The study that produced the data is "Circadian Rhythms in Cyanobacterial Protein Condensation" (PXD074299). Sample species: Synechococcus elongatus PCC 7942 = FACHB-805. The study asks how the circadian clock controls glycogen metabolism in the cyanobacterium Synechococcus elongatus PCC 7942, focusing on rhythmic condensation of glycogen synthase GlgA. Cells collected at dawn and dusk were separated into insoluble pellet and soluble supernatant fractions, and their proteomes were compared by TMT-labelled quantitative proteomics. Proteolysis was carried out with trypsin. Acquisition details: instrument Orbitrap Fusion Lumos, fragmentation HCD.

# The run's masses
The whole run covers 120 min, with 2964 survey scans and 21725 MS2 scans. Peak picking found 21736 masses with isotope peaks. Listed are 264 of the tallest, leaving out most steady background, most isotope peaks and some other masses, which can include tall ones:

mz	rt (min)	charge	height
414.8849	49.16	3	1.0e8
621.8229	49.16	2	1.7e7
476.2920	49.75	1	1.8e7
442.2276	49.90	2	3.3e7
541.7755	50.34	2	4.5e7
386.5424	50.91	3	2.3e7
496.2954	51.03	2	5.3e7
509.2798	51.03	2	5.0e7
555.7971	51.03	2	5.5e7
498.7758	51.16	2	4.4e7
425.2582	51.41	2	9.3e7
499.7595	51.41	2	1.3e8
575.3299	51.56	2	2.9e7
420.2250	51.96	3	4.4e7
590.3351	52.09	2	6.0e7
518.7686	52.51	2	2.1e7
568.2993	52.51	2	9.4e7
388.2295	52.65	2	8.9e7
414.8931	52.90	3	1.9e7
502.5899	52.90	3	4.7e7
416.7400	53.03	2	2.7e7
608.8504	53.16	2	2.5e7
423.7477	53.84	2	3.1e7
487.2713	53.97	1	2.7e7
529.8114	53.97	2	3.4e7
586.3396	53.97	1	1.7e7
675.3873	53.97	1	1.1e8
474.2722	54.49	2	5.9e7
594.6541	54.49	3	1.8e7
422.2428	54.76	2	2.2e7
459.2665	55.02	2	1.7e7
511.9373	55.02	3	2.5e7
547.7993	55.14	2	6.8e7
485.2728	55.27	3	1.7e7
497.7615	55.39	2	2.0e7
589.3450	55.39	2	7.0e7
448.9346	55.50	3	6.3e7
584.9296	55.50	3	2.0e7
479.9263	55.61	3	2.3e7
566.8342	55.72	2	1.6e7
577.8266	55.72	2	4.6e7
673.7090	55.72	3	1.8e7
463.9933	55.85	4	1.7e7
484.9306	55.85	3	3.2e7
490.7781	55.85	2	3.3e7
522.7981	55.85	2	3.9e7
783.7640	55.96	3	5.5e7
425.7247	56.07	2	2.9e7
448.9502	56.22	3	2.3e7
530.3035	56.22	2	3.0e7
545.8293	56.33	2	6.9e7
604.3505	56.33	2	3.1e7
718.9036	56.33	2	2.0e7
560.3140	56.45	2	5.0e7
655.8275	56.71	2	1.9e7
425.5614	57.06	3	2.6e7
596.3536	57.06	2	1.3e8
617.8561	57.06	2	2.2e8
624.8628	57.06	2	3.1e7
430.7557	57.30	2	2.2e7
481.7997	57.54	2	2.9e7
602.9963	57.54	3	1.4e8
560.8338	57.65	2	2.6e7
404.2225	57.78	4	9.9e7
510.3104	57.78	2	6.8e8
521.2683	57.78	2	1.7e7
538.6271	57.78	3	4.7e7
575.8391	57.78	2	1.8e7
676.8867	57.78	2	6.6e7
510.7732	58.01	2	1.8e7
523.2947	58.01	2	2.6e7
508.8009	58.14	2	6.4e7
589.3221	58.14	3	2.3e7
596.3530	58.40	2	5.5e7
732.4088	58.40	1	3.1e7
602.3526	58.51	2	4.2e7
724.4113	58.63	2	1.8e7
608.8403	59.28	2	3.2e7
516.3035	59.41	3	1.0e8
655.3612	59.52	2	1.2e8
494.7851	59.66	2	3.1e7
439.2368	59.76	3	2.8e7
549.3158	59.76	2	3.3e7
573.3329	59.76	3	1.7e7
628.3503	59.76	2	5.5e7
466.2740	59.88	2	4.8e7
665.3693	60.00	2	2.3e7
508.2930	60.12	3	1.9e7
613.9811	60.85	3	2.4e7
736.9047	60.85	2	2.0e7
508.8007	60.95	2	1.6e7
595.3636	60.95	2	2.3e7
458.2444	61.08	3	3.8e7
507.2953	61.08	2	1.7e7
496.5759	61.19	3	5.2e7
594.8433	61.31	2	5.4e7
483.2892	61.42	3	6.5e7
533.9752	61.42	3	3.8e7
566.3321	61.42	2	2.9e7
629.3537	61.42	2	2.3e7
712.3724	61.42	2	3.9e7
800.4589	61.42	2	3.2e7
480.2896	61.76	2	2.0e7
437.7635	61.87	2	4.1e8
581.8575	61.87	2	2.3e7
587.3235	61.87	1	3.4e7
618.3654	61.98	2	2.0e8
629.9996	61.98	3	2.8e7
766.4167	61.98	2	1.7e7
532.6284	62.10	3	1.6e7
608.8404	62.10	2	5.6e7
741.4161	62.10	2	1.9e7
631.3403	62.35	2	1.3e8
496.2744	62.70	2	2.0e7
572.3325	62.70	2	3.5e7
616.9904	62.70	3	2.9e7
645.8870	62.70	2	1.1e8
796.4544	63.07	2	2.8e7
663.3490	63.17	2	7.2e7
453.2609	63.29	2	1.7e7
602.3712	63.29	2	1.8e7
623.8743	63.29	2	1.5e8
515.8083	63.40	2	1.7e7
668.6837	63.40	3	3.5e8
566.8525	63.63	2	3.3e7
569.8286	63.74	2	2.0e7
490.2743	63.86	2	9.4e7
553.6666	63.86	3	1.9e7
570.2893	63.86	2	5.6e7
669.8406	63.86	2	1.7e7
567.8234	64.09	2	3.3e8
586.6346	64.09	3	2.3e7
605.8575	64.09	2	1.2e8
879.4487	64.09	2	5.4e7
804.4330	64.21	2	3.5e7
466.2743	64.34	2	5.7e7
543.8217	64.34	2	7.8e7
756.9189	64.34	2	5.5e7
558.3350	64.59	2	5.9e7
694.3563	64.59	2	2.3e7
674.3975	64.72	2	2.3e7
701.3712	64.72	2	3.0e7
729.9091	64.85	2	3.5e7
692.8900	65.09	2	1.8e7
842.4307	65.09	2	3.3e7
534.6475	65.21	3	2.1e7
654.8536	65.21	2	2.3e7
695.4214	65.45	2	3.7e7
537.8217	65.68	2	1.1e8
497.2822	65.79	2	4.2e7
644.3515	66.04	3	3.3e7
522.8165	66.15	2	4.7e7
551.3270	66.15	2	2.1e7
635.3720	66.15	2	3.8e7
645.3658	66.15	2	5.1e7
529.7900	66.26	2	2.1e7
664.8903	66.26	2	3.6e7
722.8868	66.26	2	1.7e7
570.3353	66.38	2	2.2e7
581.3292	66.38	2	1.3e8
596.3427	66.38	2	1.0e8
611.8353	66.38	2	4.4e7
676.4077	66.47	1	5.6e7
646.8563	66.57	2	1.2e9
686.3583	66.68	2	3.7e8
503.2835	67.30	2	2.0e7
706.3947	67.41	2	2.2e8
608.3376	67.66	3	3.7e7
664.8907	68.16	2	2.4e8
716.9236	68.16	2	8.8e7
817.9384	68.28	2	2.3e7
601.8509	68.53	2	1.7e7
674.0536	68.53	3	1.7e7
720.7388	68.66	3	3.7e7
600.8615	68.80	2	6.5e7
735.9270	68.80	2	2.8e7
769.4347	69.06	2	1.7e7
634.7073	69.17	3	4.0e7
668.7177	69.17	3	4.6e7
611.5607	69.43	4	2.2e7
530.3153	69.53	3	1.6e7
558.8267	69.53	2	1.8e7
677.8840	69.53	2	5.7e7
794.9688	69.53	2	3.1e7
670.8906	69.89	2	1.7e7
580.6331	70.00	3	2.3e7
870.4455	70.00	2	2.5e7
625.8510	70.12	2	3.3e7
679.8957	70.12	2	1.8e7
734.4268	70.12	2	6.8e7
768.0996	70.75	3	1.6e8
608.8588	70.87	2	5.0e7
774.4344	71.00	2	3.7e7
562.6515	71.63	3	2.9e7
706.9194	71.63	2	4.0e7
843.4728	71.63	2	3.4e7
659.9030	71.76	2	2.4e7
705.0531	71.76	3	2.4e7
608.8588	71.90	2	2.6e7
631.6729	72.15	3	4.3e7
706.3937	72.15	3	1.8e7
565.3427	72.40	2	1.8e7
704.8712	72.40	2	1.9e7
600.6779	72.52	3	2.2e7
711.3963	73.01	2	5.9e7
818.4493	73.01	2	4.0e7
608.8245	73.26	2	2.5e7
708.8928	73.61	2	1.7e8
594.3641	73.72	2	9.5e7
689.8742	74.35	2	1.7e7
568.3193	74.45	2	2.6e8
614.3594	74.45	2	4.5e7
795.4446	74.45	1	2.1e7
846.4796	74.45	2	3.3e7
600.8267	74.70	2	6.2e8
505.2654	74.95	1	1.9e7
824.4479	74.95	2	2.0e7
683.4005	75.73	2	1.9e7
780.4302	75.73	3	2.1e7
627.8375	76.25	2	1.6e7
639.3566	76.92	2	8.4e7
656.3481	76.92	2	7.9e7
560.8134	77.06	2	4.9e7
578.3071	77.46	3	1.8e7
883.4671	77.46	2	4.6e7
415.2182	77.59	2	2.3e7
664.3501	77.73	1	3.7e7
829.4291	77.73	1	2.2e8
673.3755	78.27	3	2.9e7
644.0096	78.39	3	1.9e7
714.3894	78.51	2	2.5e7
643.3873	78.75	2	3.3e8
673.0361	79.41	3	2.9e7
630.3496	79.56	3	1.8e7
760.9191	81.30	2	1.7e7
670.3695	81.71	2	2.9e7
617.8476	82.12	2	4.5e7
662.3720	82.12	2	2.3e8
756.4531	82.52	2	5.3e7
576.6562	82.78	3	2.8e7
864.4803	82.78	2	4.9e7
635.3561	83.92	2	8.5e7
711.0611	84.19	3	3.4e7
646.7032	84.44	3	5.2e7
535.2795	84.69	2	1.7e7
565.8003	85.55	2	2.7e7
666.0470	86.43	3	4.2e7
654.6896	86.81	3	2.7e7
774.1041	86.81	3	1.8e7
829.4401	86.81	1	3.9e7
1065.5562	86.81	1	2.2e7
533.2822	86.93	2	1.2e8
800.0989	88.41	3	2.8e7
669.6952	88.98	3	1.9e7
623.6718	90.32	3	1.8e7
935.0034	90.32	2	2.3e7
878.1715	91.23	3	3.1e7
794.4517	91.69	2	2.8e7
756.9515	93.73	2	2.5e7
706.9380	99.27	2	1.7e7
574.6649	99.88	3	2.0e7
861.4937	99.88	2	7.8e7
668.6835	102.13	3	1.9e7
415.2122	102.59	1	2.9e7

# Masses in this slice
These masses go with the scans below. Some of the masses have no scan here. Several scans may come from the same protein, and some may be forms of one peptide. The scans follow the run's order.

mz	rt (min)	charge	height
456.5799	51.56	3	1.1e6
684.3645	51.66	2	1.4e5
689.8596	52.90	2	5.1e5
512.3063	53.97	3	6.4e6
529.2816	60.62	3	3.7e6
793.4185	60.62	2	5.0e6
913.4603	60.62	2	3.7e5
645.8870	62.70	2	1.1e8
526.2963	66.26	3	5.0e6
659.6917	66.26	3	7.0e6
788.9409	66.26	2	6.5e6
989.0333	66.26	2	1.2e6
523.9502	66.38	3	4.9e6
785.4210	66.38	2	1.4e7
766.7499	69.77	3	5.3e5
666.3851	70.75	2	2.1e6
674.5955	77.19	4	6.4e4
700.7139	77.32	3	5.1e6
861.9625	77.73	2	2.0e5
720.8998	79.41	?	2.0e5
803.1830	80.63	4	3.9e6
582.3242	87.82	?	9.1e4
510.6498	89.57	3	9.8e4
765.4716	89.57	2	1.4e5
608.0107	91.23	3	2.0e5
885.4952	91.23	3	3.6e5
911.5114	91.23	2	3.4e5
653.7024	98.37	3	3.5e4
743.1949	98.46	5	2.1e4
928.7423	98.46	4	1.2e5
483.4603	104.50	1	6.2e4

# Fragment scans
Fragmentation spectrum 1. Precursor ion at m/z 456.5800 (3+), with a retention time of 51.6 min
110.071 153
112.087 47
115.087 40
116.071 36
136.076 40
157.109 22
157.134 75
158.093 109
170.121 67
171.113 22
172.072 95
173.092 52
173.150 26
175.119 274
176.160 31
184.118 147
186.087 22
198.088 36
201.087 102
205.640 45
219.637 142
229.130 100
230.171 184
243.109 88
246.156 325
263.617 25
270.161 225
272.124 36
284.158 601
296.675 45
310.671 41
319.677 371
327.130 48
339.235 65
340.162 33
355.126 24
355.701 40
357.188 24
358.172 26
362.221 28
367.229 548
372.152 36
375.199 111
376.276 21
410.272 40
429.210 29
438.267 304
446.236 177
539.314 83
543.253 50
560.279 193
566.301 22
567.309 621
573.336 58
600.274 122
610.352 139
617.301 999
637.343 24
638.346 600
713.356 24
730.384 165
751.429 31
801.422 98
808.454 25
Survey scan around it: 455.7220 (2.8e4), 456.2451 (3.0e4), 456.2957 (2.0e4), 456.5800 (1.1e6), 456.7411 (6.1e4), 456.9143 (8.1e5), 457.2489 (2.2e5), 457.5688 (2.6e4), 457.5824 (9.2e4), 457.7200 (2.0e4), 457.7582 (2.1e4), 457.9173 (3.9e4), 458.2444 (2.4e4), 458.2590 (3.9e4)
Labelled peaks: 617.301 = y6; 567.309 = b3; 284.158 = b3++; 638.346 = b4; 367.229 = b1; 319.677 = b4++; 246.156 = y2; 438.267 = b2; 175.119 = y1; 560.279 = y5; 230.171 = intact tag; 446.236 = y4; 730.384 = y7; 110.071 = immonium H; 184.118 = b1++; 219.637 = b2++; 610.352 = a4; 600.274 = y6-NH3; 375.199 = y3; 158.093 = y1-NH3; 201.087 = int(AE); 229.130 = y2-NH3; 801.422 = y8; 172.072 = int(GN); 243.109 = int(GNA); 539.314 = a3; 339.235 = a1; 173.092 = int(AE-CO); 543.253 = y5-NH3; 112.087 = immonium R-NH3; 310.671 = b4-H2O++; 410.272 = a2; 272.124 = int(AEA); 372.152 = int(GNAE); 751.429 = b5; 429.210 = y4-NH3; 358.172 = y3-NH3; 808.454 = b6; 357.188 = y3-H2O; 713.356 = y7-NH3; 171.113 = int(IG); 186.087 = int(NA); 157.109 = y1-H2O
Sequence: [TMT6plex]-HAEAIGNAEAR [0.99]

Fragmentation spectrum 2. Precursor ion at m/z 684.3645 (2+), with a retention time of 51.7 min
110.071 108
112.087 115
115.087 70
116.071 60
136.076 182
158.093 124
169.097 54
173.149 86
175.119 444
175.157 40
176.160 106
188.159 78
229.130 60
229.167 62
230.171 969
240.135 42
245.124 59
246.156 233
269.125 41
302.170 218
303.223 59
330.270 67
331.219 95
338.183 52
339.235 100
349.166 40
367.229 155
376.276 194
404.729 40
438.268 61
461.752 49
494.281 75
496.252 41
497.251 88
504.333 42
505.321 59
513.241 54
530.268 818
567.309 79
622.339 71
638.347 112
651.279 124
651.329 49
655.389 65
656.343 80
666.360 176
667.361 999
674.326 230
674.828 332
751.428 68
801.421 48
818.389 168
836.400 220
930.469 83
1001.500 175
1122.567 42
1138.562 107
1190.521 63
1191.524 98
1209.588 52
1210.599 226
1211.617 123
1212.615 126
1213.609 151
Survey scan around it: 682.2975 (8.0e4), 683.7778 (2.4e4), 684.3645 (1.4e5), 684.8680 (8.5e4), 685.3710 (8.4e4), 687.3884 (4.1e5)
The same neutral mass as scan 1, at another charge and at about the same time. Shared peaks include scan 1's b1, b2, b3, b4, b5, y1, y2 and y8.
Labelled peaks: 230.171 = intact tag; 175.119 = y1; 246.156 = y2; 1001.500 = y10; 367.229 = b1; 158.093 = y1-NH3; 112.087 = immonium R-NH3; 638.347 = b4; 110.071 = immonium H; 339.235 = a1; 930.469 = y9; 567.309 = b3; 751.428 = b5; 438.268 = b2; 229.130 = y2-NH3; 461.752 = b7++; 801.421 = y8; 1122.567 = b9; 404.729 = b6++
Sequence: [TMT6plex]-HAEAIGNAEAR [0.99]

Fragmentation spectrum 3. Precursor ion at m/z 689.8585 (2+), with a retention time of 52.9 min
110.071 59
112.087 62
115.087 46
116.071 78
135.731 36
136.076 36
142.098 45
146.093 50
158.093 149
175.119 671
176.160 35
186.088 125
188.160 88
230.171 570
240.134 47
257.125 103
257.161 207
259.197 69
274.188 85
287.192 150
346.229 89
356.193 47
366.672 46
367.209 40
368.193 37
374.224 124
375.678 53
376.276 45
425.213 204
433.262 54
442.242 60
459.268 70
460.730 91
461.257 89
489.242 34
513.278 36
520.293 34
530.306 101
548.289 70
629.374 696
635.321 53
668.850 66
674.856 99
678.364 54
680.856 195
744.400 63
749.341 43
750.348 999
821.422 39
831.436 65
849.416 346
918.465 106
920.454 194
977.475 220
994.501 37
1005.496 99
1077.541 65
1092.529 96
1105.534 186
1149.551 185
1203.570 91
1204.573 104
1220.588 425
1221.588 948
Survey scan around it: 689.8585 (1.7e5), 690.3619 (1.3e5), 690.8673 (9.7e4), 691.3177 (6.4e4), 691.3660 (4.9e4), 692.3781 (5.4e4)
Labelled peaks: 750.348 = b6; 629.374 = y6; 175.119 = y1; 230.171 = intact tag; 849.416 = b7; 977.475 = b9; 257.161 = y2-NH3; 680.856 = parent-H2O++; 920.454 = b8; 1105.534 = b10; 287.192 = b1; 158.093 = y1-NH3; 186.088 = int(GQ); 374.224 = b2; 918.465 = y9; 257.125 = int(AGQ); 530.306 = y5; 1005.496 = y10; 1092.529 = y11; 461.257 = b3; 346.229 = a2; 274.188 = y2; 548.289 = b4; 459.268 = y4; 259.197 = a1; 1077.541 = a10; 831.436 = y8; 744.400 = y7; 112.087 = immonium R-NH3; 442.242 = y4-NH3; 433.262 = a3; 635.321 = b5; 356.193 = int(VAGQ); 821.422 = a7; 513.278 = y5-NH3; 520.293 = a4
Sequence: [TMT6plex]-GSSSSDVAGQVR [0.99]

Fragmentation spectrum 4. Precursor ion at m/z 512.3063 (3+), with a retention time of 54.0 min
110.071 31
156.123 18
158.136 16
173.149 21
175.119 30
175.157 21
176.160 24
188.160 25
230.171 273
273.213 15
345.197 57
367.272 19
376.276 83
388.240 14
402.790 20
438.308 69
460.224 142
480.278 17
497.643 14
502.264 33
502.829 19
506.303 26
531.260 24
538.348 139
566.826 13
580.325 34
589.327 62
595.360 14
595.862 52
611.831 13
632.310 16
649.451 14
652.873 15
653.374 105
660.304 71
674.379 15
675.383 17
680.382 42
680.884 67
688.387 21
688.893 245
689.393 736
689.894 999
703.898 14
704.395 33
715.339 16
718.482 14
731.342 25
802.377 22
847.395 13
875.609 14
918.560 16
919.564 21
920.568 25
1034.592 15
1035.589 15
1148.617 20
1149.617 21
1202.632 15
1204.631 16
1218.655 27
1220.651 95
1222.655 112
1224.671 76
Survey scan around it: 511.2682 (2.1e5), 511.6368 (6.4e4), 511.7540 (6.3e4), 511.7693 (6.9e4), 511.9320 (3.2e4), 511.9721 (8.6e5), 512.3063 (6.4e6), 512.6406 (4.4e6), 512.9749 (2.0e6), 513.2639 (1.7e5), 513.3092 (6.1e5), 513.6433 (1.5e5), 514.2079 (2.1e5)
Labelled peaks: 230.171 = intact tag; 460.224 = b2; 538.348 = y6++; 376.276 = y1; 660.304 = b4; 438.308 = y4++; 345.197 = b1; 595.862 = y7++; 580.325 = b7++; 506.303 = parent-H2O+++; 731.342 = b5; 531.260 = b3; 802.377 = b6; 402.790 = y3++; 367.272 = y2++; 502.829 = y5++; 632.310 = a4; 875.609 = y4
Sequence: [TMT6plex]-DDAEAAK[TMT6plex]K[TMT6plex] [0.99]

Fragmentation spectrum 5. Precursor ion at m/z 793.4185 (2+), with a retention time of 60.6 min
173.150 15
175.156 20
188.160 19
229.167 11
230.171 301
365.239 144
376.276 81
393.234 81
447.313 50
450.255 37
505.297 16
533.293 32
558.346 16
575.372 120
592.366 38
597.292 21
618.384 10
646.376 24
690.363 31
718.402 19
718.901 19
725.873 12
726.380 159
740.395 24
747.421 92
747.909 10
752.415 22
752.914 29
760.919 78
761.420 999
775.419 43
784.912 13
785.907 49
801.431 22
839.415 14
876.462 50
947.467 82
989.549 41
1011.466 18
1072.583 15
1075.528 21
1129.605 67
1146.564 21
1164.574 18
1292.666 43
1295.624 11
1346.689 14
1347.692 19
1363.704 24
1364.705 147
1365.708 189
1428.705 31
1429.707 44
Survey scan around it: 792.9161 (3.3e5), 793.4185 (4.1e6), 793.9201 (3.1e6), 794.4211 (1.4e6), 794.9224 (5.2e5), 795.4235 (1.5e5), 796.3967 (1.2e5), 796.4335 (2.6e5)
Labelled peaks: 761.420 = parent-CH4SO++; 230.171 = intact tag; 365.239 = a1; 575.372 = y3; 747.421 = y5; 947.467 = b7-CH4SO; 393.234 = b1; 376.276 = y1; 1129.605 = y9-CH4SO; 447.313 = y2; 876.462 = y6; 775.419 = b5-CH4SO; 989.549 = y7; 450.255 = b2; 533.293 = b3-CH4SO; 646.376 = b4-CH4SO; 597.292 = b3; 1146.564 = b9-CH4SO; 1075.528 = b8-CH4SO; 1011.466 = b7; 558.346 = y3-NH3; 1072.583 = y8-CH4SO; 839.415 = b5; 784.912 = parent-NH3++
Sequence: [TMT6plex]-YGM[Oxidation]LEGDQAK[TMT6plex] [0.99]

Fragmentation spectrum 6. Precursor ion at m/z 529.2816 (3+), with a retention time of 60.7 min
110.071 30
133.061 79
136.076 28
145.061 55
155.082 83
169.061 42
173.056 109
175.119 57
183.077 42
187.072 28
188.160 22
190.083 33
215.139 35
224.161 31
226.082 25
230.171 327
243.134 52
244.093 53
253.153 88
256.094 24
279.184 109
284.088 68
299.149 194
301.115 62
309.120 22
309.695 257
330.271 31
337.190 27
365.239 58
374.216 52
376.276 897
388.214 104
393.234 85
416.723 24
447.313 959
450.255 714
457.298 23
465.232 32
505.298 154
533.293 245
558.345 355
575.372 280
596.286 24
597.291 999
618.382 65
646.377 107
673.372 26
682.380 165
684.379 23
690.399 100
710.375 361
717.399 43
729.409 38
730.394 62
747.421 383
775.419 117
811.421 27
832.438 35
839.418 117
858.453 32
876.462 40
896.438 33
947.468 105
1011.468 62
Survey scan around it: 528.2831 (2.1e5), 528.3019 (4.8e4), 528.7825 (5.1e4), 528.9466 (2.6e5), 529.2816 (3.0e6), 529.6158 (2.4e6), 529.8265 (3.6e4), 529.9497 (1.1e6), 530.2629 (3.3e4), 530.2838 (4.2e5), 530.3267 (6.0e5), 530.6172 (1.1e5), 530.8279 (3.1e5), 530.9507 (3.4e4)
Same neutral mass as scan 5, at another charge and at about the same time. Shared peaks include scan 5's b3, b5, b7, y1, y2, y3, y5 and y6.
Labelled peaks: 597.291 = b3; 447.313 = y2; 376.276 = y1; 450.255 = b2; 747.421 = y5; 710.375 = b4; 558.345 = y3-NH3; 230.171 = intact tag; 575.372 = y3; 533.293 = b3-CH4SO; 682.380 = a4; 775.419 = b5-CH4SO; 839.418 = b5; 173.056 = int(GD); 646.377 = b4-CH4SO; 947.468 = b7-CH4SO; 690.399 = y4; 393.234 = b1; 301.115 = int(GDQ); 730.394 = y5-NH3; 1011.468 = b7; 365.239 = a1; 145.061 = int(GD-CO); 244.093 = int(DQ); 243.134 = int(LE); 374.216 = y5++; 169.061 = int(EG-H2O); 876.462 = y6; 729.409 = y5-H2O; 832.438 = b6-CH4SO; 215.139 = int(LE-CO); 896.438 = b6; 858.453 = y6-H2O; 224.161 = y2++; 136.076 = immonium Y; 187.072 = int(EG); 811.421 = a5; 337.190 = y4-NH3++; 673.372 = y4-NH3
Sequence: [TMT6plex]-YGM[Oxidation]LEGDQAK[TMT6plex] [0.99]

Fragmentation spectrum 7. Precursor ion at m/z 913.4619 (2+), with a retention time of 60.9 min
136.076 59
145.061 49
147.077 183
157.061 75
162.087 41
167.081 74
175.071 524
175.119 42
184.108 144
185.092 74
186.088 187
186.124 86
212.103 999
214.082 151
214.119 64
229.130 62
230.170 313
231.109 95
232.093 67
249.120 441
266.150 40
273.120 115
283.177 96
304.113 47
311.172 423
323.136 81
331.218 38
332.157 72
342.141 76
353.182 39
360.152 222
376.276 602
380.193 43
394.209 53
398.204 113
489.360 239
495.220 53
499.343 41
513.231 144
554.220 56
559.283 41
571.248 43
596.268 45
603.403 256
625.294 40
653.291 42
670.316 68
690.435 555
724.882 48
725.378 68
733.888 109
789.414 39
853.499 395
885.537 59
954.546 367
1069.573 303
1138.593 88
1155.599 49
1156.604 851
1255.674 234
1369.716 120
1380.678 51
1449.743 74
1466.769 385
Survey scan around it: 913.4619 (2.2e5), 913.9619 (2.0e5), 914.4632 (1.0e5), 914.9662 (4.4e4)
Labelled peaks: 212.103 = int(PN); 1156.604 = y8; 376.276 = y1; 690.435 = y4; 175.071 = b2; 311.172 = int(PNV); 853.499 = y5; 1466.769 = y11; 954.546 = y6; 230.170 = intact tag; 1069.573 = y7; 603.403 = y3; 489.360 = y2; 1255.674 = y9; 360.152 = b4; 186.088 = int(GQ); 147.077 = a2; 214.082 = b3-H2O; 184.108 = int(PN-CO); 513.231 = int(PNVSD); 1369.716 = y10; 273.120 = int(SGQ); 398.204 = int(PNVS); 733.888 = y11++; 1138.593 = y8-H2O; 186.124 = int(NV-CO); 342.141 = b4-H2O; 157.061 = b2-H2O; 1449.743 = y11-NH3; 332.157 = a4; 670.316 = b7; 725.378 = y11-NH3++; 232.093 = b3; 214.119 = int(NV); 136.076 = immonium Y; 554.220 = b6-NH3; 145.061 = int(SG); 724.882 = y11-H2O++; 304.113 = int(SDT); 571.248 = b6; 653.291 = b7-NH3
Sequence: SSGQPNVSDTYSNIK[TMT6plex] [0.99]

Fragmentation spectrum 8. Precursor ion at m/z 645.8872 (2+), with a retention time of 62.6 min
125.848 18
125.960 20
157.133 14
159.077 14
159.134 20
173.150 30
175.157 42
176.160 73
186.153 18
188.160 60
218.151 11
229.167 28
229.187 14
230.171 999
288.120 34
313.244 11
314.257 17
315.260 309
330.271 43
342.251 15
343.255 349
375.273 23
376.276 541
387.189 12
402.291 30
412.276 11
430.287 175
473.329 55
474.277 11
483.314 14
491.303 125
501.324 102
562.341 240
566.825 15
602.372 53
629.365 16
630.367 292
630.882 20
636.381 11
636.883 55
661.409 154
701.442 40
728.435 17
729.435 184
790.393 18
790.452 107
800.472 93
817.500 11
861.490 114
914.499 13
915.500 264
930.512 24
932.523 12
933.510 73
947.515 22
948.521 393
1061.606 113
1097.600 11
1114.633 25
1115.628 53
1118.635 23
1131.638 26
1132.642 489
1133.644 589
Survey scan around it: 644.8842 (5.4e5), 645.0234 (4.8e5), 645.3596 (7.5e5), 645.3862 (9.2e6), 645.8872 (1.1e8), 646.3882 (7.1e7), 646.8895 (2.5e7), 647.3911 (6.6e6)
Labelled peaks: 230.171 = intact tag; 376.276 = y1; 948.521 = y7; 343.255 = b1; 315.260 = a1; 630.367 = b4; 915.500 = b7; 562.341 = y3; 729.435 = b5; 430.287 = b2; 661.409 = y4; 491.303 = y2; 861.490 = y6; 790.452 = y5; 501.324 = b3; 800.472 = b6; 473.329 = a3; 636.883 = parent-H2O++; 602.372 = a4; 701.442 = a5; 288.120 = int(SAE); 402.291 = a2; 930.512 = y7-H2O; 159.077 = int(SA); 483.314 = b3-H2O; 387.189 = int(SAEV); 412.276 = b2-H2O; 474.277 = y2-NH3
Sequence: [TMT6plex]-ISAEVADK[TMT6plex] [0.99]

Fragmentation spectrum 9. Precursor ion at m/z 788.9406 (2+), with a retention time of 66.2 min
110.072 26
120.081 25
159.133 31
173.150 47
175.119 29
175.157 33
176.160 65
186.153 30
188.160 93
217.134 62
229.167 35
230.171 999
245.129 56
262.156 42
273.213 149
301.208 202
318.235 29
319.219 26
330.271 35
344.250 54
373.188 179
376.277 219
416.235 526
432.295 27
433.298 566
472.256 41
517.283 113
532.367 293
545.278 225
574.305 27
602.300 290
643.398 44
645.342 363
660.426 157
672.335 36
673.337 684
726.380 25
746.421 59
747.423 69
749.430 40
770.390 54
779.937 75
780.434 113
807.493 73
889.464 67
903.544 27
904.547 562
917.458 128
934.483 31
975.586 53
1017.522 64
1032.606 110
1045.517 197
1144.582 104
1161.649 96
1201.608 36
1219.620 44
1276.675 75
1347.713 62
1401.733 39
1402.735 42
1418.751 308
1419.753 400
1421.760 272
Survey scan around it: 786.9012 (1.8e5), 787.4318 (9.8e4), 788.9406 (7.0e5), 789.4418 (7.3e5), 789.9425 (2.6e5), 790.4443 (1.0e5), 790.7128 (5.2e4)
Labelled peaks: 230.171 = intact tag; 673.337 = b5; 433.298 = y2; 904.547 = y6; 416.235 = b2; 645.342 = a5; 532.367 = y3; 602.300 = b4; 545.278 = b3; 376.277 = y1; 301.208 = b1; 1045.517 = b8; 373.188 = int(PFQ); 660.426 = y4; 273.213 = a1; 917.458 = b7; 780.434 = parent-NH3++; 517.283 = a3; 1032.606 = y8; 1144.582 = b9; 1161.649 = y9; 779.937 = parent-H2O++; 1276.675 = y10; 807.493 = y5; 889.464 = a7; 1017.522 = a8; 217.134 = int(PF-CO); 245.129 = int(PF); 770.390 = b6; 975.586 = y7; 643.398 = y4-NH3; 472.256 = int(PFQV); 1201.608 = b10; 574.305 = a4; 120.081 = immonium F
Sequence: [TMT6plex]-ADEGAPFQVGK[TMT6plex] [0.99]

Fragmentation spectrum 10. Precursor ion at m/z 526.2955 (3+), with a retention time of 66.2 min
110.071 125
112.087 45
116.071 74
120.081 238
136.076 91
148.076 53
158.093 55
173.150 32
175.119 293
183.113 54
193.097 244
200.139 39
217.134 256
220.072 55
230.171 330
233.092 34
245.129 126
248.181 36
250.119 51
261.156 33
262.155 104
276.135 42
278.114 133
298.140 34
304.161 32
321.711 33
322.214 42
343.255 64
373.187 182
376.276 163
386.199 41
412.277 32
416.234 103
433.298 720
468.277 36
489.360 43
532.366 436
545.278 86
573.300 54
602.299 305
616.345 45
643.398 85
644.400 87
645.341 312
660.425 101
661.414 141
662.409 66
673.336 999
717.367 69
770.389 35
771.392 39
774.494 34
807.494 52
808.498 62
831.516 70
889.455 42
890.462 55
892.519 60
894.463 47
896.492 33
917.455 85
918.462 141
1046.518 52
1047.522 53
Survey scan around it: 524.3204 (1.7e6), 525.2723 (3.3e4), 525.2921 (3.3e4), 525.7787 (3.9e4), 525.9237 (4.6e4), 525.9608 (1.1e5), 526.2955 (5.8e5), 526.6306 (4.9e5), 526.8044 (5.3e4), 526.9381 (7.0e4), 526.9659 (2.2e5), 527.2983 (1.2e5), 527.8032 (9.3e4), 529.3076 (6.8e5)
The same neutral mass as scan 9, at another charge and at about the same time. Recurring here: that scan's b5, b6, b7, y1, y2, y3, y4 and y5.
Labelled peaks: 673.336 = b5; 433.298 = y2; 532.366 = y3; 230.171 = intact tag; 645.341 = a5; 602.299 = b4; 217.134 = int(PF-CO); 120.081 = immonium F; 373.187 = int(PFQ); 376.276 = y1; 245.129 = int(PF); 416.234 = b2; 660.425 = y4; 545.278 = b3; 643.398 = y4-NH3; 917.455 = b7; 807.494 = y5; 889.455 = a7; 276.135 = int(FQ); 770.389 = b6
Sequence: [TMT6plex]-ADEGAPFQVGK[TMT6plex] [0.99]

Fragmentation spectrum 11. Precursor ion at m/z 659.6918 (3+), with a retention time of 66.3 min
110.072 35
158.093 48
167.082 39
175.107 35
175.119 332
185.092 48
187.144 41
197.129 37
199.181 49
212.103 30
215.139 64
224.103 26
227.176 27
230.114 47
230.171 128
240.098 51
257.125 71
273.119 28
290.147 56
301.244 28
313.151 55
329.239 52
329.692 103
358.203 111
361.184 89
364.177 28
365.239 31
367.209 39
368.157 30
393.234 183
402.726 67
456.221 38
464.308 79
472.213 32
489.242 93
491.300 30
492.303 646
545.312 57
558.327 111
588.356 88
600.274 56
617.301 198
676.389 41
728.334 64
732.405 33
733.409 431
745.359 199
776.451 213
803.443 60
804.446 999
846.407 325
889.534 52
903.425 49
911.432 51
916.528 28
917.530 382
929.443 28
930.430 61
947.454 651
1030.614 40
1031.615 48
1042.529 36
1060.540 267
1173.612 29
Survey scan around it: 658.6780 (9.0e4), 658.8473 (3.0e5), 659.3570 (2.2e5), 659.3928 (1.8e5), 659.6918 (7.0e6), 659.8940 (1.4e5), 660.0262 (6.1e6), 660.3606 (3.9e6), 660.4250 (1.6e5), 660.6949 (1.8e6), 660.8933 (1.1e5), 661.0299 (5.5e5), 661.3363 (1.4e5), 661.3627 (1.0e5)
Labelled peaks: 804.446 = b6; 947.454 = y8; 492.303 = b2; 733.409 = b5; 917.530 = b7; 175.119 = y1; 846.407 = y7; 1060.540 = y9; 776.451 = a6; 745.359 = y6; 617.301 = y5; 393.234 = b1; 230.171 = intact tag; 489.242 = y4; 361.184 = y3; 464.308 = a2; 257.125 = int(QQ); 215.139 = int(IT); 728.334 = y6-NH3; 930.430 = y8-NH3; 600.274 = y5-NH3; 290.147 = y2; 313.151 = int(PSGA); 889.534 = a7; 199.181 = int(II-CO); 158.093 = y1-NH3; 1031.615 = b8 isotope; 185.092 = int(PS); 230.114 = int(TQ); 676.389 = b4; 187.144 = int(IT-CO); 1030.614 = b8; 167.082 = int(PS-H2O); 456.221 = int(QQQA); 197.129 = int(VP); 1042.529 = y9-H2O; 472.213 = y4-NH3; 365.239 = a1; 212.103 = int(TQ-H2O); 364.177 = y6-H2O++; 273.119 = y2-NH3; 929.443 = y8-H2O; 227.176 = int(II)
Sequence: [TMT6plex]-YVPSGAIITTQQQADR [0.99]

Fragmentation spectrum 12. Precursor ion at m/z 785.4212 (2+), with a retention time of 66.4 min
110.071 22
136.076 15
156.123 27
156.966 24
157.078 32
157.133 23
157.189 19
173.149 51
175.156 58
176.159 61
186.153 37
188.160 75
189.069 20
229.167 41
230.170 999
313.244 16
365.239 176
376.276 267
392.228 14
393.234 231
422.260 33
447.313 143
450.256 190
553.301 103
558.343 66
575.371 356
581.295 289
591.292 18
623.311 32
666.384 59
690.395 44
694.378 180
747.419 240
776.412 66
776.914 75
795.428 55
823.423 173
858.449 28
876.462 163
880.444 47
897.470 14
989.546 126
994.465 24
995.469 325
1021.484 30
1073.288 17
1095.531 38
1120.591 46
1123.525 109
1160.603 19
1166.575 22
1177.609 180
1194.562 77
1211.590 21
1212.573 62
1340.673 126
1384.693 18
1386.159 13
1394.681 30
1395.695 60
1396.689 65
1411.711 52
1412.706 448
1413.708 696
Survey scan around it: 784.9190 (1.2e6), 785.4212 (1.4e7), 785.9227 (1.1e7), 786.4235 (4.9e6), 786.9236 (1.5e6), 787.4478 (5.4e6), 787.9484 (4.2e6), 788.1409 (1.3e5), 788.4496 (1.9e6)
Against scan 5, the neutral mass is about 15.99 Da lighter. Shared peaks include scan 5's b1, b2, y1, y2, y3, y5, y6 and y7. Moved by the same mass: scan 5's b3 to 581.295, b5 to 823.423, b7 to 995.469.
Labelled peaks: 230.170 = intact tag; 575.371 = y3; 995.469 = b7; 581.295 = b3; 376.276 = y1; 747.419 = y5; 393.234 = b1; 450.256 = b2; 1177.609 = y9; 694.378 = b4; 365.239 = a1; 823.423 = b5; 876.462 = y6; 447.313 = y2; 989.546 = y7; 1123.525 = b8; 553.301 = a3; 1194.562 = b9; 776.914 = parent-NH3++; 558.343 = y3-NH3; 776.412 = parent-H2O++; 666.384 = a4; 795.428 = a5; 880.444 = b6; 1120.591 = y8; 690.395 = y4; 1095.531 = a8; 422.260 = a2; 858.449 = y6-H2O; 1166.575 = a9; 189.069 = int(GM); 136.076 = immonium Y
Sequence: [TMT6plex]-YGMLEGDQAK[TMT6plex] [0.99]

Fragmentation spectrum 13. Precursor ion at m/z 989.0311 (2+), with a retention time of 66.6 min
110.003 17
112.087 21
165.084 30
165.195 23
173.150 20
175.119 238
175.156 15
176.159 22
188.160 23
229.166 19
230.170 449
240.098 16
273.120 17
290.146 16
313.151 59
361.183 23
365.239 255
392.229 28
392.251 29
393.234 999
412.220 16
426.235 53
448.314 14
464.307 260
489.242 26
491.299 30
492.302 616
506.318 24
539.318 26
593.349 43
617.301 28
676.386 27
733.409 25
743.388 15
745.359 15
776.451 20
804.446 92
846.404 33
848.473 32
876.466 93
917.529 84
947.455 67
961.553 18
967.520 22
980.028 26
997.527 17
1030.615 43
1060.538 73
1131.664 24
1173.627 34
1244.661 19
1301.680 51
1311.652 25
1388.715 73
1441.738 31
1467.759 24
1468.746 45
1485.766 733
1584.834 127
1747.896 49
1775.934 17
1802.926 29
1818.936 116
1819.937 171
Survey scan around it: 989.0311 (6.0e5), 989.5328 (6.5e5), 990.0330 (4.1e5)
The same neutral mass as scan 11, in a different charge state and at about the same time. Shared peaks include scan 11's y2, y3, y4, y5, y6, y7, y8 and y9.
Labelled peaks: 393.234 = b1; 1485.766 = y14; 492.302 = b2; 230.170 = intact tag; 464.307 = a2; 365.239 = a1; 175.119 = y1; 1584.834 = y15; 804.446 = b6; 917.529 = b7; 1388.715 = y13; 1060.538 = y9; 947.455 = y8; 313.151 = int(PSGA); 426.235 = int(PSGAI); 1301.680 = y12; 1468.746 = y14-NH3; 1030.615 = b8; 1173.627 = y10; 846.404 = y7; 617.301 = y5; 676.386 = b4; 980.028 = parent-H2O++; 539.318 = int(PSGAII); 489.242 = y4; 733.409 = b5; 1131.664 = b9; 1467.759 = y14-H2O; 361.183 = y3; 112.087 = immonium R-NH3; 776.451 = a6; 1244.661 = y11; 273.120 = y2-NH3; 290.146 = y2; 743.388 = y14++; 745.359 = y6
Sequence: [TMT6plex]-YVPSGAIITTQQQADR [0.99]

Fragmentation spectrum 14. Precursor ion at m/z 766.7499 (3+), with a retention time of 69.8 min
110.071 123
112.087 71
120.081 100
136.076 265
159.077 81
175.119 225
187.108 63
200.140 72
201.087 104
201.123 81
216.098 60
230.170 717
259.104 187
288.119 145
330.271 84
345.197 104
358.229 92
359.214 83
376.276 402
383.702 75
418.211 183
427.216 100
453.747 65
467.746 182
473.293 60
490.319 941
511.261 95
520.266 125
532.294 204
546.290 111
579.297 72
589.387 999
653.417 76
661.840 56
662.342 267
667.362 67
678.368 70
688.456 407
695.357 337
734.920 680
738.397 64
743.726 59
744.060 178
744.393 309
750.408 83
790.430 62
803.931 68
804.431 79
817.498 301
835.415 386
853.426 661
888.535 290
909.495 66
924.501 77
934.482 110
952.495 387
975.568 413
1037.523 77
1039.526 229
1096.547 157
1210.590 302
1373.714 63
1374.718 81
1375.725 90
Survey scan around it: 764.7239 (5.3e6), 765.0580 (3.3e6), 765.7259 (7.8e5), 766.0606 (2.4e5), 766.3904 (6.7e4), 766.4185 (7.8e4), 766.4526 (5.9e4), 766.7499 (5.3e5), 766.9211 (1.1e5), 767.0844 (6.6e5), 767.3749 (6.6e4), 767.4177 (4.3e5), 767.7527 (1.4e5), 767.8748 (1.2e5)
Labelled peaks: 589.387 = y3; 490.319 = y2; 230.170 = intact tag; 853.426 = b6; 975.568 = y7; 688.456 = y4; 376.276 = y1; 952.495 = b7; 835.415 = b6-H2O; 695.357 = b4; 1210.590 = b10; 817.498 = y5; 888.535 = y6; 136.076 = immonium Y; 1039.526 = b8; 532.294 = b3; 259.104 = int(SGN); 1096.547 = b9; 288.119 = int(SAE); 934.482 = b7-H2O; 201.087 = int(AE); 358.229 = b1; 201.123 = int(LS); 159.077 = int(AS); 924.501 = a7; 667.362 = a4; 187.108 = int(SV); 473.293 = y2-NH3
Sequence: [TMT6plex]-QSSYASVSGNLSAEVVNK[TMT6plex] [0.99]

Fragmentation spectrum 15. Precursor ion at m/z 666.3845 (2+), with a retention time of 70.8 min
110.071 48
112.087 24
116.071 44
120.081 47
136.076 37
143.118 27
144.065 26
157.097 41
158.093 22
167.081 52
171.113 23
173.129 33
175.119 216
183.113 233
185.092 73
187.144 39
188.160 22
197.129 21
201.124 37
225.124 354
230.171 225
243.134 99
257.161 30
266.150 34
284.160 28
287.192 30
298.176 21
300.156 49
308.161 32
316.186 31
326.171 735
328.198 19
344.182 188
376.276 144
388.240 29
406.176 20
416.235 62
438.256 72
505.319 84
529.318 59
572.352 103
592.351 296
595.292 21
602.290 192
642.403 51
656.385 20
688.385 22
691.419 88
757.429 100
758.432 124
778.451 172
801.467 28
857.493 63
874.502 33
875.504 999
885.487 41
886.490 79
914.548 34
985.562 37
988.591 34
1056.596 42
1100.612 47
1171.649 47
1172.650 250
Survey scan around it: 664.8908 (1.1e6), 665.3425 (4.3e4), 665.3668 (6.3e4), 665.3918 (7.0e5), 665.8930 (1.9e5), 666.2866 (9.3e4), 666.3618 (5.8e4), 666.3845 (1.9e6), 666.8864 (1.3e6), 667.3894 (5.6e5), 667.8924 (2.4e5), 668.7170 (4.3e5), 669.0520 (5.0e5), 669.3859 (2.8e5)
Labelled peaks: 875.504 = y6; 326.171 = b3-H2O; 225.124 = b2-H2O; 592.351 = y3; 183.113 = int(VT-H2O); 230.171 = intact tag; 344.182 = b3; 778.451 = y5; 376.276 = y1; 243.134 = b2; 691.419 = y4; 505.319 = y2; 185.092 = int(PS); 438.256 = y6++; 857.493 = y6-H2O; 167.081 = int(PS-H2O); 116.071 = a1; 157.097 = int(PS-CO); 201.124 = int(VT); 266.150 = int(PSV-H2O); 988.591 = y7; 173.129 = int(VT-CO); 316.186 = a3; 284.160 = int(PSV); 144.065 = b1; 298.176 = int(LPS)
Sequence: [Acetyl]-TVTLPSVSEK[TMT6plex] [0.99]
Another precursor seems to contribute: [TMT6plex]-GELIDQVAVR (2+, m/z 664.89): 175.119 = y1; 416.235 = b2; 529.318 = b3; 572.352 = y5; 642.403 = b4; 757.429 = b5; 885.487 = b6

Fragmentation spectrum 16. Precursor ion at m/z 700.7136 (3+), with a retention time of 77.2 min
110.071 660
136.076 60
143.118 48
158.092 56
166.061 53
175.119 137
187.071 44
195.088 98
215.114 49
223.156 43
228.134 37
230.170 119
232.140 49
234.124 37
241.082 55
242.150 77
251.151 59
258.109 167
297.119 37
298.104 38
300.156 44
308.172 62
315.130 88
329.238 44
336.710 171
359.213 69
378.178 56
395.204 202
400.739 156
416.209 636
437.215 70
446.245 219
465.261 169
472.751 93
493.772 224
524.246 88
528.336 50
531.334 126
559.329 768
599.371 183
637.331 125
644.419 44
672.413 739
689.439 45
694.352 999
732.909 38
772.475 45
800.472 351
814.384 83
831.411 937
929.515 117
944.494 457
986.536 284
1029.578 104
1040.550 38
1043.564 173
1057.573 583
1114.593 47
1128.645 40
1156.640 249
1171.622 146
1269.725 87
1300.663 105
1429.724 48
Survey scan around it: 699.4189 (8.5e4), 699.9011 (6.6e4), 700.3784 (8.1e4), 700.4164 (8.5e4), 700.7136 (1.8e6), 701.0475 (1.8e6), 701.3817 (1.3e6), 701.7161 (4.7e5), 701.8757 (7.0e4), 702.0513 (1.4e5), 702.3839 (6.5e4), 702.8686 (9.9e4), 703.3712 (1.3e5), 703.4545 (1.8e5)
Labelled peaks: 694.352 = y6; 831.411 = y7; 559.329 = b3; 672.413 = b4; 110.071 = immonium H; 416.209 = y7++; 1057.573 = b8; 944.494 = y8; 800.472 = b5; 986.536 = b7; 1156.640 = b9; 446.245 = b2; 395.204 = y3; 1043.564 = y9; 258.109 = int(QE); 1171.622 = y11; 175.119 = y1; 531.334 = a3; 637.331 = y5; 230.170 = intact tag; 929.515 = b6; 1300.663 = y12; 1029.578 = a8; 195.088 = int(HG); 472.751 = y8++; 315.130 = int(QEG); 524.246 = y4; 1269.725 = b10; 814.384 = y7-NH3; 242.150 = int(LQ); 437.215 = int(HGLE); 359.213 = b1; 308.172 = int(IHG); 136.076 = immonium Y; 251.151 = int(IH); 378.178 = y3-NH3; 158.092 = y1-NH3; 215.114 = y2-NH3; 232.140 = y2; 1114.593 = y10; 772.475 = a5; 300.156 = int(GLE); 187.071 = int(EG); 644.419 = a4; 223.156 = int(IH-CO); 1128.645 = a9; 1040.550 = b8-NH3; 297.119 = int(QEG-H2O); 228.134 = int(GAV)
Sequence: [TMT6plex]-ESILQEGAVIHGLEYGR [0.99]

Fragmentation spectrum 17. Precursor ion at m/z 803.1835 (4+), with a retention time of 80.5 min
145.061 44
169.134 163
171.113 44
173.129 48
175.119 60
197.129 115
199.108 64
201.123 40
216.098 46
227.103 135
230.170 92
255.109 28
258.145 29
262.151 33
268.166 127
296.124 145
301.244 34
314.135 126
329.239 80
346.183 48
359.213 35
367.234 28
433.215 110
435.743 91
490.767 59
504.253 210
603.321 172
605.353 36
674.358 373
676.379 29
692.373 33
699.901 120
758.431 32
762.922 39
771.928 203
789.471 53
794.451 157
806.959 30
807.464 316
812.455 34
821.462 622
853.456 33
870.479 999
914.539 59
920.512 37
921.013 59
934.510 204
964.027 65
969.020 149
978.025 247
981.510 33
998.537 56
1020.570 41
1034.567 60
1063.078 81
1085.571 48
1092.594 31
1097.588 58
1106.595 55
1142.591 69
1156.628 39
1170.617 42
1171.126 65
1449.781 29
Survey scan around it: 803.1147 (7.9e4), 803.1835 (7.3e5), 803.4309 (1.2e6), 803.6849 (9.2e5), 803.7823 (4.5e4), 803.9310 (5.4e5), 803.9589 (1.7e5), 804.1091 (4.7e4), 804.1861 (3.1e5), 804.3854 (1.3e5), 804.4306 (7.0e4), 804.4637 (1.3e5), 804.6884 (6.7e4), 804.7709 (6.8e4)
Labelled peaks: 870.479 = y10; 821.462 = b13++; 674.358 = y8; 978.025 = b16++; 504.253 = y6; 934.510 = b15++; 771.928 = b12++; 603.321 = y7; 169.134 = int(VP-CO); 969.020 = b16-H2O++; 296.124 = int(PES-H2O); 227.103 = int(PE); 268.166 = int(PVA); 314.135 = int(PES); 699.901 = b10++; 197.129 = int(VP); 433.215 = y5; 230.170 = intact tag; 435.743 = y10++; 1063.078 = b18++; 329.239 = b1; 1142.591 = y13; 1171.126 = b20++ isotope; 199.108 = int(PE-CO); 175.119 = y1; 1034.567 = b17++; 490.767 = y11-H2O++; 1097.588 = b19-H2O++; 998.537 = y11; 1106.595 = b19++; 789.471 = b5; 173.129 = int(SL-CO); 346.183 = y4; 1085.571 = y12; 216.098 = int(SQ); 145.061 = int(GS); 171.113 = int(LG); 1170.617 = b20++; 201.123 = int(SL); 762.922 = b12-H2O++; 605.353 = b3; 301.244 = a1; 812.455 = b13-H2O++; 853.456 = y10-NH3; 981.510 = y11-NH3; 258.145 = int(SLG); 367.234 = int(PVAV)
Sequence: [TMT6plex]-VFEALIQRPDGSVPESLGSQPVAVASGGGR [0.99]

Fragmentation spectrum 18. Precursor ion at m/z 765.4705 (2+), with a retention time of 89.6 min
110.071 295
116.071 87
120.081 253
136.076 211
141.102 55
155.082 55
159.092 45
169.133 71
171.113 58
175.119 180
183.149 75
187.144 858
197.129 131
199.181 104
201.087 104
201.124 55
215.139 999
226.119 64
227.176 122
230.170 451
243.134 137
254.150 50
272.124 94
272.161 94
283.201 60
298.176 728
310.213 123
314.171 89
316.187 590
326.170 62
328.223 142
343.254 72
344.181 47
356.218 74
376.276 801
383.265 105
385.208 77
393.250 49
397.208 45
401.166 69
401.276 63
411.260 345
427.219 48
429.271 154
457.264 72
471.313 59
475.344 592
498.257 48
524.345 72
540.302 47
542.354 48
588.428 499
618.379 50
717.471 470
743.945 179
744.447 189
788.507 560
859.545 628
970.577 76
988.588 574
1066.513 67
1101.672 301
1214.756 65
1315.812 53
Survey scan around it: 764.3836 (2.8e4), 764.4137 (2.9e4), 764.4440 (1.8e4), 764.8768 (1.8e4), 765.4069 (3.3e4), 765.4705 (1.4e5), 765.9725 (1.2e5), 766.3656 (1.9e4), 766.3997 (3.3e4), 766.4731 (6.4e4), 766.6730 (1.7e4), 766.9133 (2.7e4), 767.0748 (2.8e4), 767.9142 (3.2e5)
Labelled peaks: 215.139 = b2; 187.144 = a2; 376.276 = y1; 298.176 = b3-H2O; 859.545 = y6; 475.344 = y2; 316.187 = b3; 988.588 = y7; 788.507 = y5; 588.428 = y3; 717.471 = y4; 230.170 = intact tag; 411.260 = b4-H2O; 1101.672 = y8; 429.271 = b4; 328.223 = int(LTL); 243.134 = int(LE); 197.129 = b2-H2O; 310.213 = int(LTL-H2O); 227.176 = int(LL); 199.181 = int(LL-CO); 201.087 = int(EA); 272.124 = int(EAA); 314.171 = int(LEA); 385.208 = int(LEAA); 970.577 = y7-H2O; 356.218 = int(LLE); 524.345 = b5-H2O; 457.264 = int(TLLE); 401.166 = int(EAAE); 1214.756 = y9; 401.276 = a4; 1315.812 = y10; 542.354 = b5
Sequence: TLTLLEAAELVK[TMT6plex] [0.99]

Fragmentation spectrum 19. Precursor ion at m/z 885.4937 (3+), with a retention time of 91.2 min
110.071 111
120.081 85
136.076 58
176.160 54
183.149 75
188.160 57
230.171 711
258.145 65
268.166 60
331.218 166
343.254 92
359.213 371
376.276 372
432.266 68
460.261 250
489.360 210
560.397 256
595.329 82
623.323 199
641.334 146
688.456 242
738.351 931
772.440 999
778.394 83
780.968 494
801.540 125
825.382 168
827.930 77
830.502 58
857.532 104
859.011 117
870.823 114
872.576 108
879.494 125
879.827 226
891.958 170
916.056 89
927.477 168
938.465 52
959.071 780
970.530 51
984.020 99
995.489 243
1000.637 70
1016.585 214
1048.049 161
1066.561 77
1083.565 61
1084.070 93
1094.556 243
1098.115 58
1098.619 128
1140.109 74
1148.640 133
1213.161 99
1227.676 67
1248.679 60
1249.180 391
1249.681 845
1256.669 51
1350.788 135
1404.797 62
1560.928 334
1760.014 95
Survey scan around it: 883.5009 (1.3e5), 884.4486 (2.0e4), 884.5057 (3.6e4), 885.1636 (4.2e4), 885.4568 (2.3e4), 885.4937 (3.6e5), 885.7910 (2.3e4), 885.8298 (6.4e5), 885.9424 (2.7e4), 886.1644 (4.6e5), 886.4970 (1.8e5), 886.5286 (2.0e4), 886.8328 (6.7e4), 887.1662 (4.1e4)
Labelled peaks: no assignments
Sequence: no peptide assigned

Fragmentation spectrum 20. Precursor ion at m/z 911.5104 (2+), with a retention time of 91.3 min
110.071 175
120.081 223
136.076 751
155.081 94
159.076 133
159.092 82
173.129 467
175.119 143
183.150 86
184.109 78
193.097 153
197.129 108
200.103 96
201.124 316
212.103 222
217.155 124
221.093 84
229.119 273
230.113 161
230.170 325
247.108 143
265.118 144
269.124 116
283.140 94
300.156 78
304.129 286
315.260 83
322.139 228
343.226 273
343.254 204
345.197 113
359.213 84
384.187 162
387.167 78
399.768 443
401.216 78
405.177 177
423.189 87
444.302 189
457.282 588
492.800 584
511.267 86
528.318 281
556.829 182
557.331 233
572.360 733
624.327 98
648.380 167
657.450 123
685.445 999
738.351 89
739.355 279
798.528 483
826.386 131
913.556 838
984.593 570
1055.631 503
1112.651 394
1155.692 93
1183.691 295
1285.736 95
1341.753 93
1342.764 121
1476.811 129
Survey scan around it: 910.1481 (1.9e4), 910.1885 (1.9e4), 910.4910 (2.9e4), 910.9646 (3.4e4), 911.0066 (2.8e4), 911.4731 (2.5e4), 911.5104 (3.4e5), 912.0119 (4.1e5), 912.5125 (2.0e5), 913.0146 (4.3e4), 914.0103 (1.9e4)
Labelled peaks: 685.445 = b4; 913.556 = b6; 136.076 = immonium Y; 572.360 = b3; 984.593 = b7; 1055.631 = b8; 798.528 = b5; 173.129 = int(TV-CO); 1112.651 = b9; 230.170 = intact tag; 201.124 = int(TV); 1183.691 = b10; 304.129 = int(TGY-H2O); 229.119 = int(ID); 322.139 = int(TGY); 212.103 = int(TQ-H2O); 343.254 = b1; 444.302 = b2; 230.113 = int(TQ); 193.097 = int(GY-CO); 265.118 = int(YT); 247.108 = int(YT-H2O); 159.076 = int(TG); 217.155 = y2; 657.450 = a4; 1342.764 = b12 isotope; 200.103 = int(AAG); 1341.753 = b12; 1155.692 = a10; 423.189 = int(TGYT); 221.093 = int(GY); 315.260 = a1; 300.156 = int(IDA)
Sequence: [TMT6plex]-ITQIIDAAGATGYTVV [0.99]

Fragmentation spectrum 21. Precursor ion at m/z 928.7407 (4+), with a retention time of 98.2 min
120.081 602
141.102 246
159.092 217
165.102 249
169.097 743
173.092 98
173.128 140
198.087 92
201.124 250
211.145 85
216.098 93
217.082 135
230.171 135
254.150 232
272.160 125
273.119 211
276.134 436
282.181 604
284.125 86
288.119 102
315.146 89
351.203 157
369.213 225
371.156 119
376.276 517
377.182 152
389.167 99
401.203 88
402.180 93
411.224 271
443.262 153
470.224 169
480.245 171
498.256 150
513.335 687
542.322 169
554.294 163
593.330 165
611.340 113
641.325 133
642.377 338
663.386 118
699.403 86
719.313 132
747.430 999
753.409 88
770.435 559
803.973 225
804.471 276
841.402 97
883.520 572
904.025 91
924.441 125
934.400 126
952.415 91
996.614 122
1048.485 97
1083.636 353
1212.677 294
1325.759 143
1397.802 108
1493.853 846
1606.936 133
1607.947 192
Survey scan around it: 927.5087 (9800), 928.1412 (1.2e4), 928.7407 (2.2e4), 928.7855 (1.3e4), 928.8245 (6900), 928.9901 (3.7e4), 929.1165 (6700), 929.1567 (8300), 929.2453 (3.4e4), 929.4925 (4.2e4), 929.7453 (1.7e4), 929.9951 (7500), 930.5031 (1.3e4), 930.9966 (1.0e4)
Labelled peaks: 747.430 = y11++; 1493.853 = y11; 169.097 = int(PA); 513.335 = y2; 282.181 = int(LPA); 120.081 = immonium F; 883.520 = y5; 770.435 = y4; 376.276 = y1; 276.134 = b2; 1083.636 = y7; 642.377 = y3; 1212.677 = y8; 804.471 = y12++ isotope; 411.224 = int(PALE); 201.124 = int(SL); 141.102 = int(PA-CO); 254.150 = int(ALS-H2O); 369.213 = int(SLPA); 803.973 = y12++; 159.092 = immonium W; 273.119 = int(SGQ); 1607.947 = y12 isotope; 542.322 = y7++; 554.294 = int(PALSGQ); 377.182 = b3; 498.256 = int(PALES); 1325.759 = y9; 173.128 = int(SL-CO); 230.171 = intact tag; 217.082 = int(SE); 1606.936 = y12; 719.313 = b6-H2O; 934.400 = b8-H2O; 272.160 = int(ALS); 663.386 = y9++; 611.340 = int(PALESI); 288.119 = int(SEA); 389.167 = int(SEAT); 173.092 = int(AT); 216.098 = int(QS); 402.180 = int(SWQ); 198.087 = int(QS-H2O); 952.415 = b8; 904.025 = y14++; 315.146 = int(WQ); 753.409 = y4-NH3; 401.203 = int(EATV); 211.145 = int(LP)
Sequence: FQTSSWQSLPALSGQSEATVLPALESILQEHK[TMT6plex] [0.90]

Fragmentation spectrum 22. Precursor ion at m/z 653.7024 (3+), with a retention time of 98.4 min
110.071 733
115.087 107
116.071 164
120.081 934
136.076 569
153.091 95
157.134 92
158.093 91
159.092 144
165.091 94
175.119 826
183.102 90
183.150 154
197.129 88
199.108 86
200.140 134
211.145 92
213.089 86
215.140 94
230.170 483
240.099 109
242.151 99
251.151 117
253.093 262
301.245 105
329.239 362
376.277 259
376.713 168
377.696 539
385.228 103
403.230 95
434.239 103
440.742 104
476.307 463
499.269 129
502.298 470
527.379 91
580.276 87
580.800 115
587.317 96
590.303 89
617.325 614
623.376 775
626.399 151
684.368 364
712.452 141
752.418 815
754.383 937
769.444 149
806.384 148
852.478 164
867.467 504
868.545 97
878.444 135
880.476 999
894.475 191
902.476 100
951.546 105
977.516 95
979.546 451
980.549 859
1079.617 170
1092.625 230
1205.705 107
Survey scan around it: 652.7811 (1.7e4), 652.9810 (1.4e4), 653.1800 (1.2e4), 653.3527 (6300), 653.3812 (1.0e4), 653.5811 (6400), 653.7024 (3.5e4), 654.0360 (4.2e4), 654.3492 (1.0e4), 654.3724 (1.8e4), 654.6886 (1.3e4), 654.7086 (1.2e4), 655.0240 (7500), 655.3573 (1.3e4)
Labelled peaks: 880.476 = b5; 754.383 = y6; 120.081 = immonium F; 980.549 = y8; 175.119 = y1; 752.418 = b4; 623.376 = b3; 110.071 = immonium H; 617.325 = y5; 377.696 = y6++; 867.467 = y7; 230.170 = intact tag; 502.298 = y4; 476.307 = b2; 979.546 = b6; 329.239 = b1; 253.093 = int(HD); 1092.625 = b7; 1079.617 = y9; 852.478 = a5; 251.151 = int(IH); 1205.705 = b8; 301.245 = a1; 951.546 = a6; 434.239 = y7++; 403.230 = y3; 158.093 = y1-NH3
Sequence: [TMT6plex]-VFFEQVLIHDVLDR [0.99]

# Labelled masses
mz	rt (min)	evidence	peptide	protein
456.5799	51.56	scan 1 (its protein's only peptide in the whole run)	[TMT6plex]-HAEAIGNAEAR	Phosphoglycerate mutase (Q31N23) (rests on one peptide)
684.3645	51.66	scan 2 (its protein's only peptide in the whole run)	[TMT6plex]-HAEAIGNAEAR	Phosphoglycerate mutase (Q31N23) (rests on one peptide)
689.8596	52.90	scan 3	[TMT6plex]-GSSSSDVAGQVR	ccmM
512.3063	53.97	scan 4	[TMT6plex]-DDAEAAK[TMT6plex]K[TMT6plex]	rplL
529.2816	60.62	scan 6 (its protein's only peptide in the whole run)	[TMT6plex]-YGM[Oxidation]LEGDQAK[TMT6plex]	rpmE (rests on one peptide)
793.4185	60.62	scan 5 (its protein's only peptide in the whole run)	[TMT6plex]-YGM[Oxidation]LEGDQAK[TMT6plex]	rpmE (rests on one peptide)
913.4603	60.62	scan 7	SSGQPNVSDTYSNIK[TMT6plex]	Nitrogen regulatory protein P-II (Q31N63)
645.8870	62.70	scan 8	[TMT6plex]-ISAEVADK[TMT6plex]	ccmM
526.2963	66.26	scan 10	[TMT6plex]-ADEGAPFQVGK[TMT6plex]	ccmM
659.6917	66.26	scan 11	[TMT6plex]-YVPSGAIITTQQQADR	ccmM
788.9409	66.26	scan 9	[TMT6plex]-ADEGAPFQVGK[TMT6plex]	ccmM
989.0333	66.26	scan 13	[TMT6plex]-YVPSGAIITTQQQADR	ccmM
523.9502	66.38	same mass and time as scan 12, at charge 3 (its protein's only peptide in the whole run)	[TMT6plex]-YGMLEGDQAK[TMT6plex]	rpmE (rests on one peptide)
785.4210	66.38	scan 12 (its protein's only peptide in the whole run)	[TMT6plex]-YGMLEGDQAK[TMT6plex]	rpmE (rests on one peptide)
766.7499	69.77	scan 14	[TMT6plex]-QSSYASVSGNLSAEVVNK[TMT6plex]	ccmM
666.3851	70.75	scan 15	[Acetyl]-TVTLPSVSEK[TMT6plex]	Alanine-glyoxylate aminotransferase (Q31L79)
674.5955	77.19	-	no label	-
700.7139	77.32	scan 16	[TMT6plex]-ESILQEGAVIHGLEYGR	ccmM
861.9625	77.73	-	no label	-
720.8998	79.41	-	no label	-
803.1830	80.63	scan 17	[TMT6plex]-VFEALIQRPDGSVPESLGSQPVAVASGGGR	ccmM
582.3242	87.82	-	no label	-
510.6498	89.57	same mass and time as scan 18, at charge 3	TLTLLEAAELVK[TMT6plex]	rplL
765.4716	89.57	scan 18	TLTLLEAAELVK[TMT6plex]	rplL
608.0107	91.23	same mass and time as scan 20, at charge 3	[TMT6plex]-ITQIIDAAGATGYTVV	Nitrogen regulatory protein P-II (Q31N63)
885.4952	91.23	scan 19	no label	-
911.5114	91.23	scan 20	[TMT6plex]-ITQIIDAAGATGYTVV	Nitrogen regulatory protein P-II (Q31N63)
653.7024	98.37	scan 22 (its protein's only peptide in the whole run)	[TMT6plex]-VFFEQVLIHDVLDR	Permease (Q31QW9) (rests on one peptide)
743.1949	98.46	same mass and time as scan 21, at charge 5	FQTSSWQSLPALSGQSEATVLPALESILQEHK[TMT6plex]	ccmM
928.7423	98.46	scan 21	FQTSSWQSLPALSGQSEATVLPALESILQEHK[TMT6plex]	ccmM
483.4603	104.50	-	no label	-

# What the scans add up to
- Scans 3, 8, 9, 10, 11, 13, 14, 16, 17 and 21: 8 peptides of Carboxysome assembly protein CcmM (ccmM, Q03513). These scans cover residues 52-79, 149-164, 301-348, 453-464, 473-480 and 483-514 of its 539 residues.
- Scans 4 and 18: 2 peptides of Large ribosomal subunit protein bL12 (rplL, Q31QK6). These scans cover residues 14-25 and 109-116 of its 128 residues.
- Scans 7 and 20: 2 peptides of Nitrogen regulatory protein P-II (Synpcc7942_1476, Q31N63). These scans cover residues 20-35 and 47-61 of its 104 residues.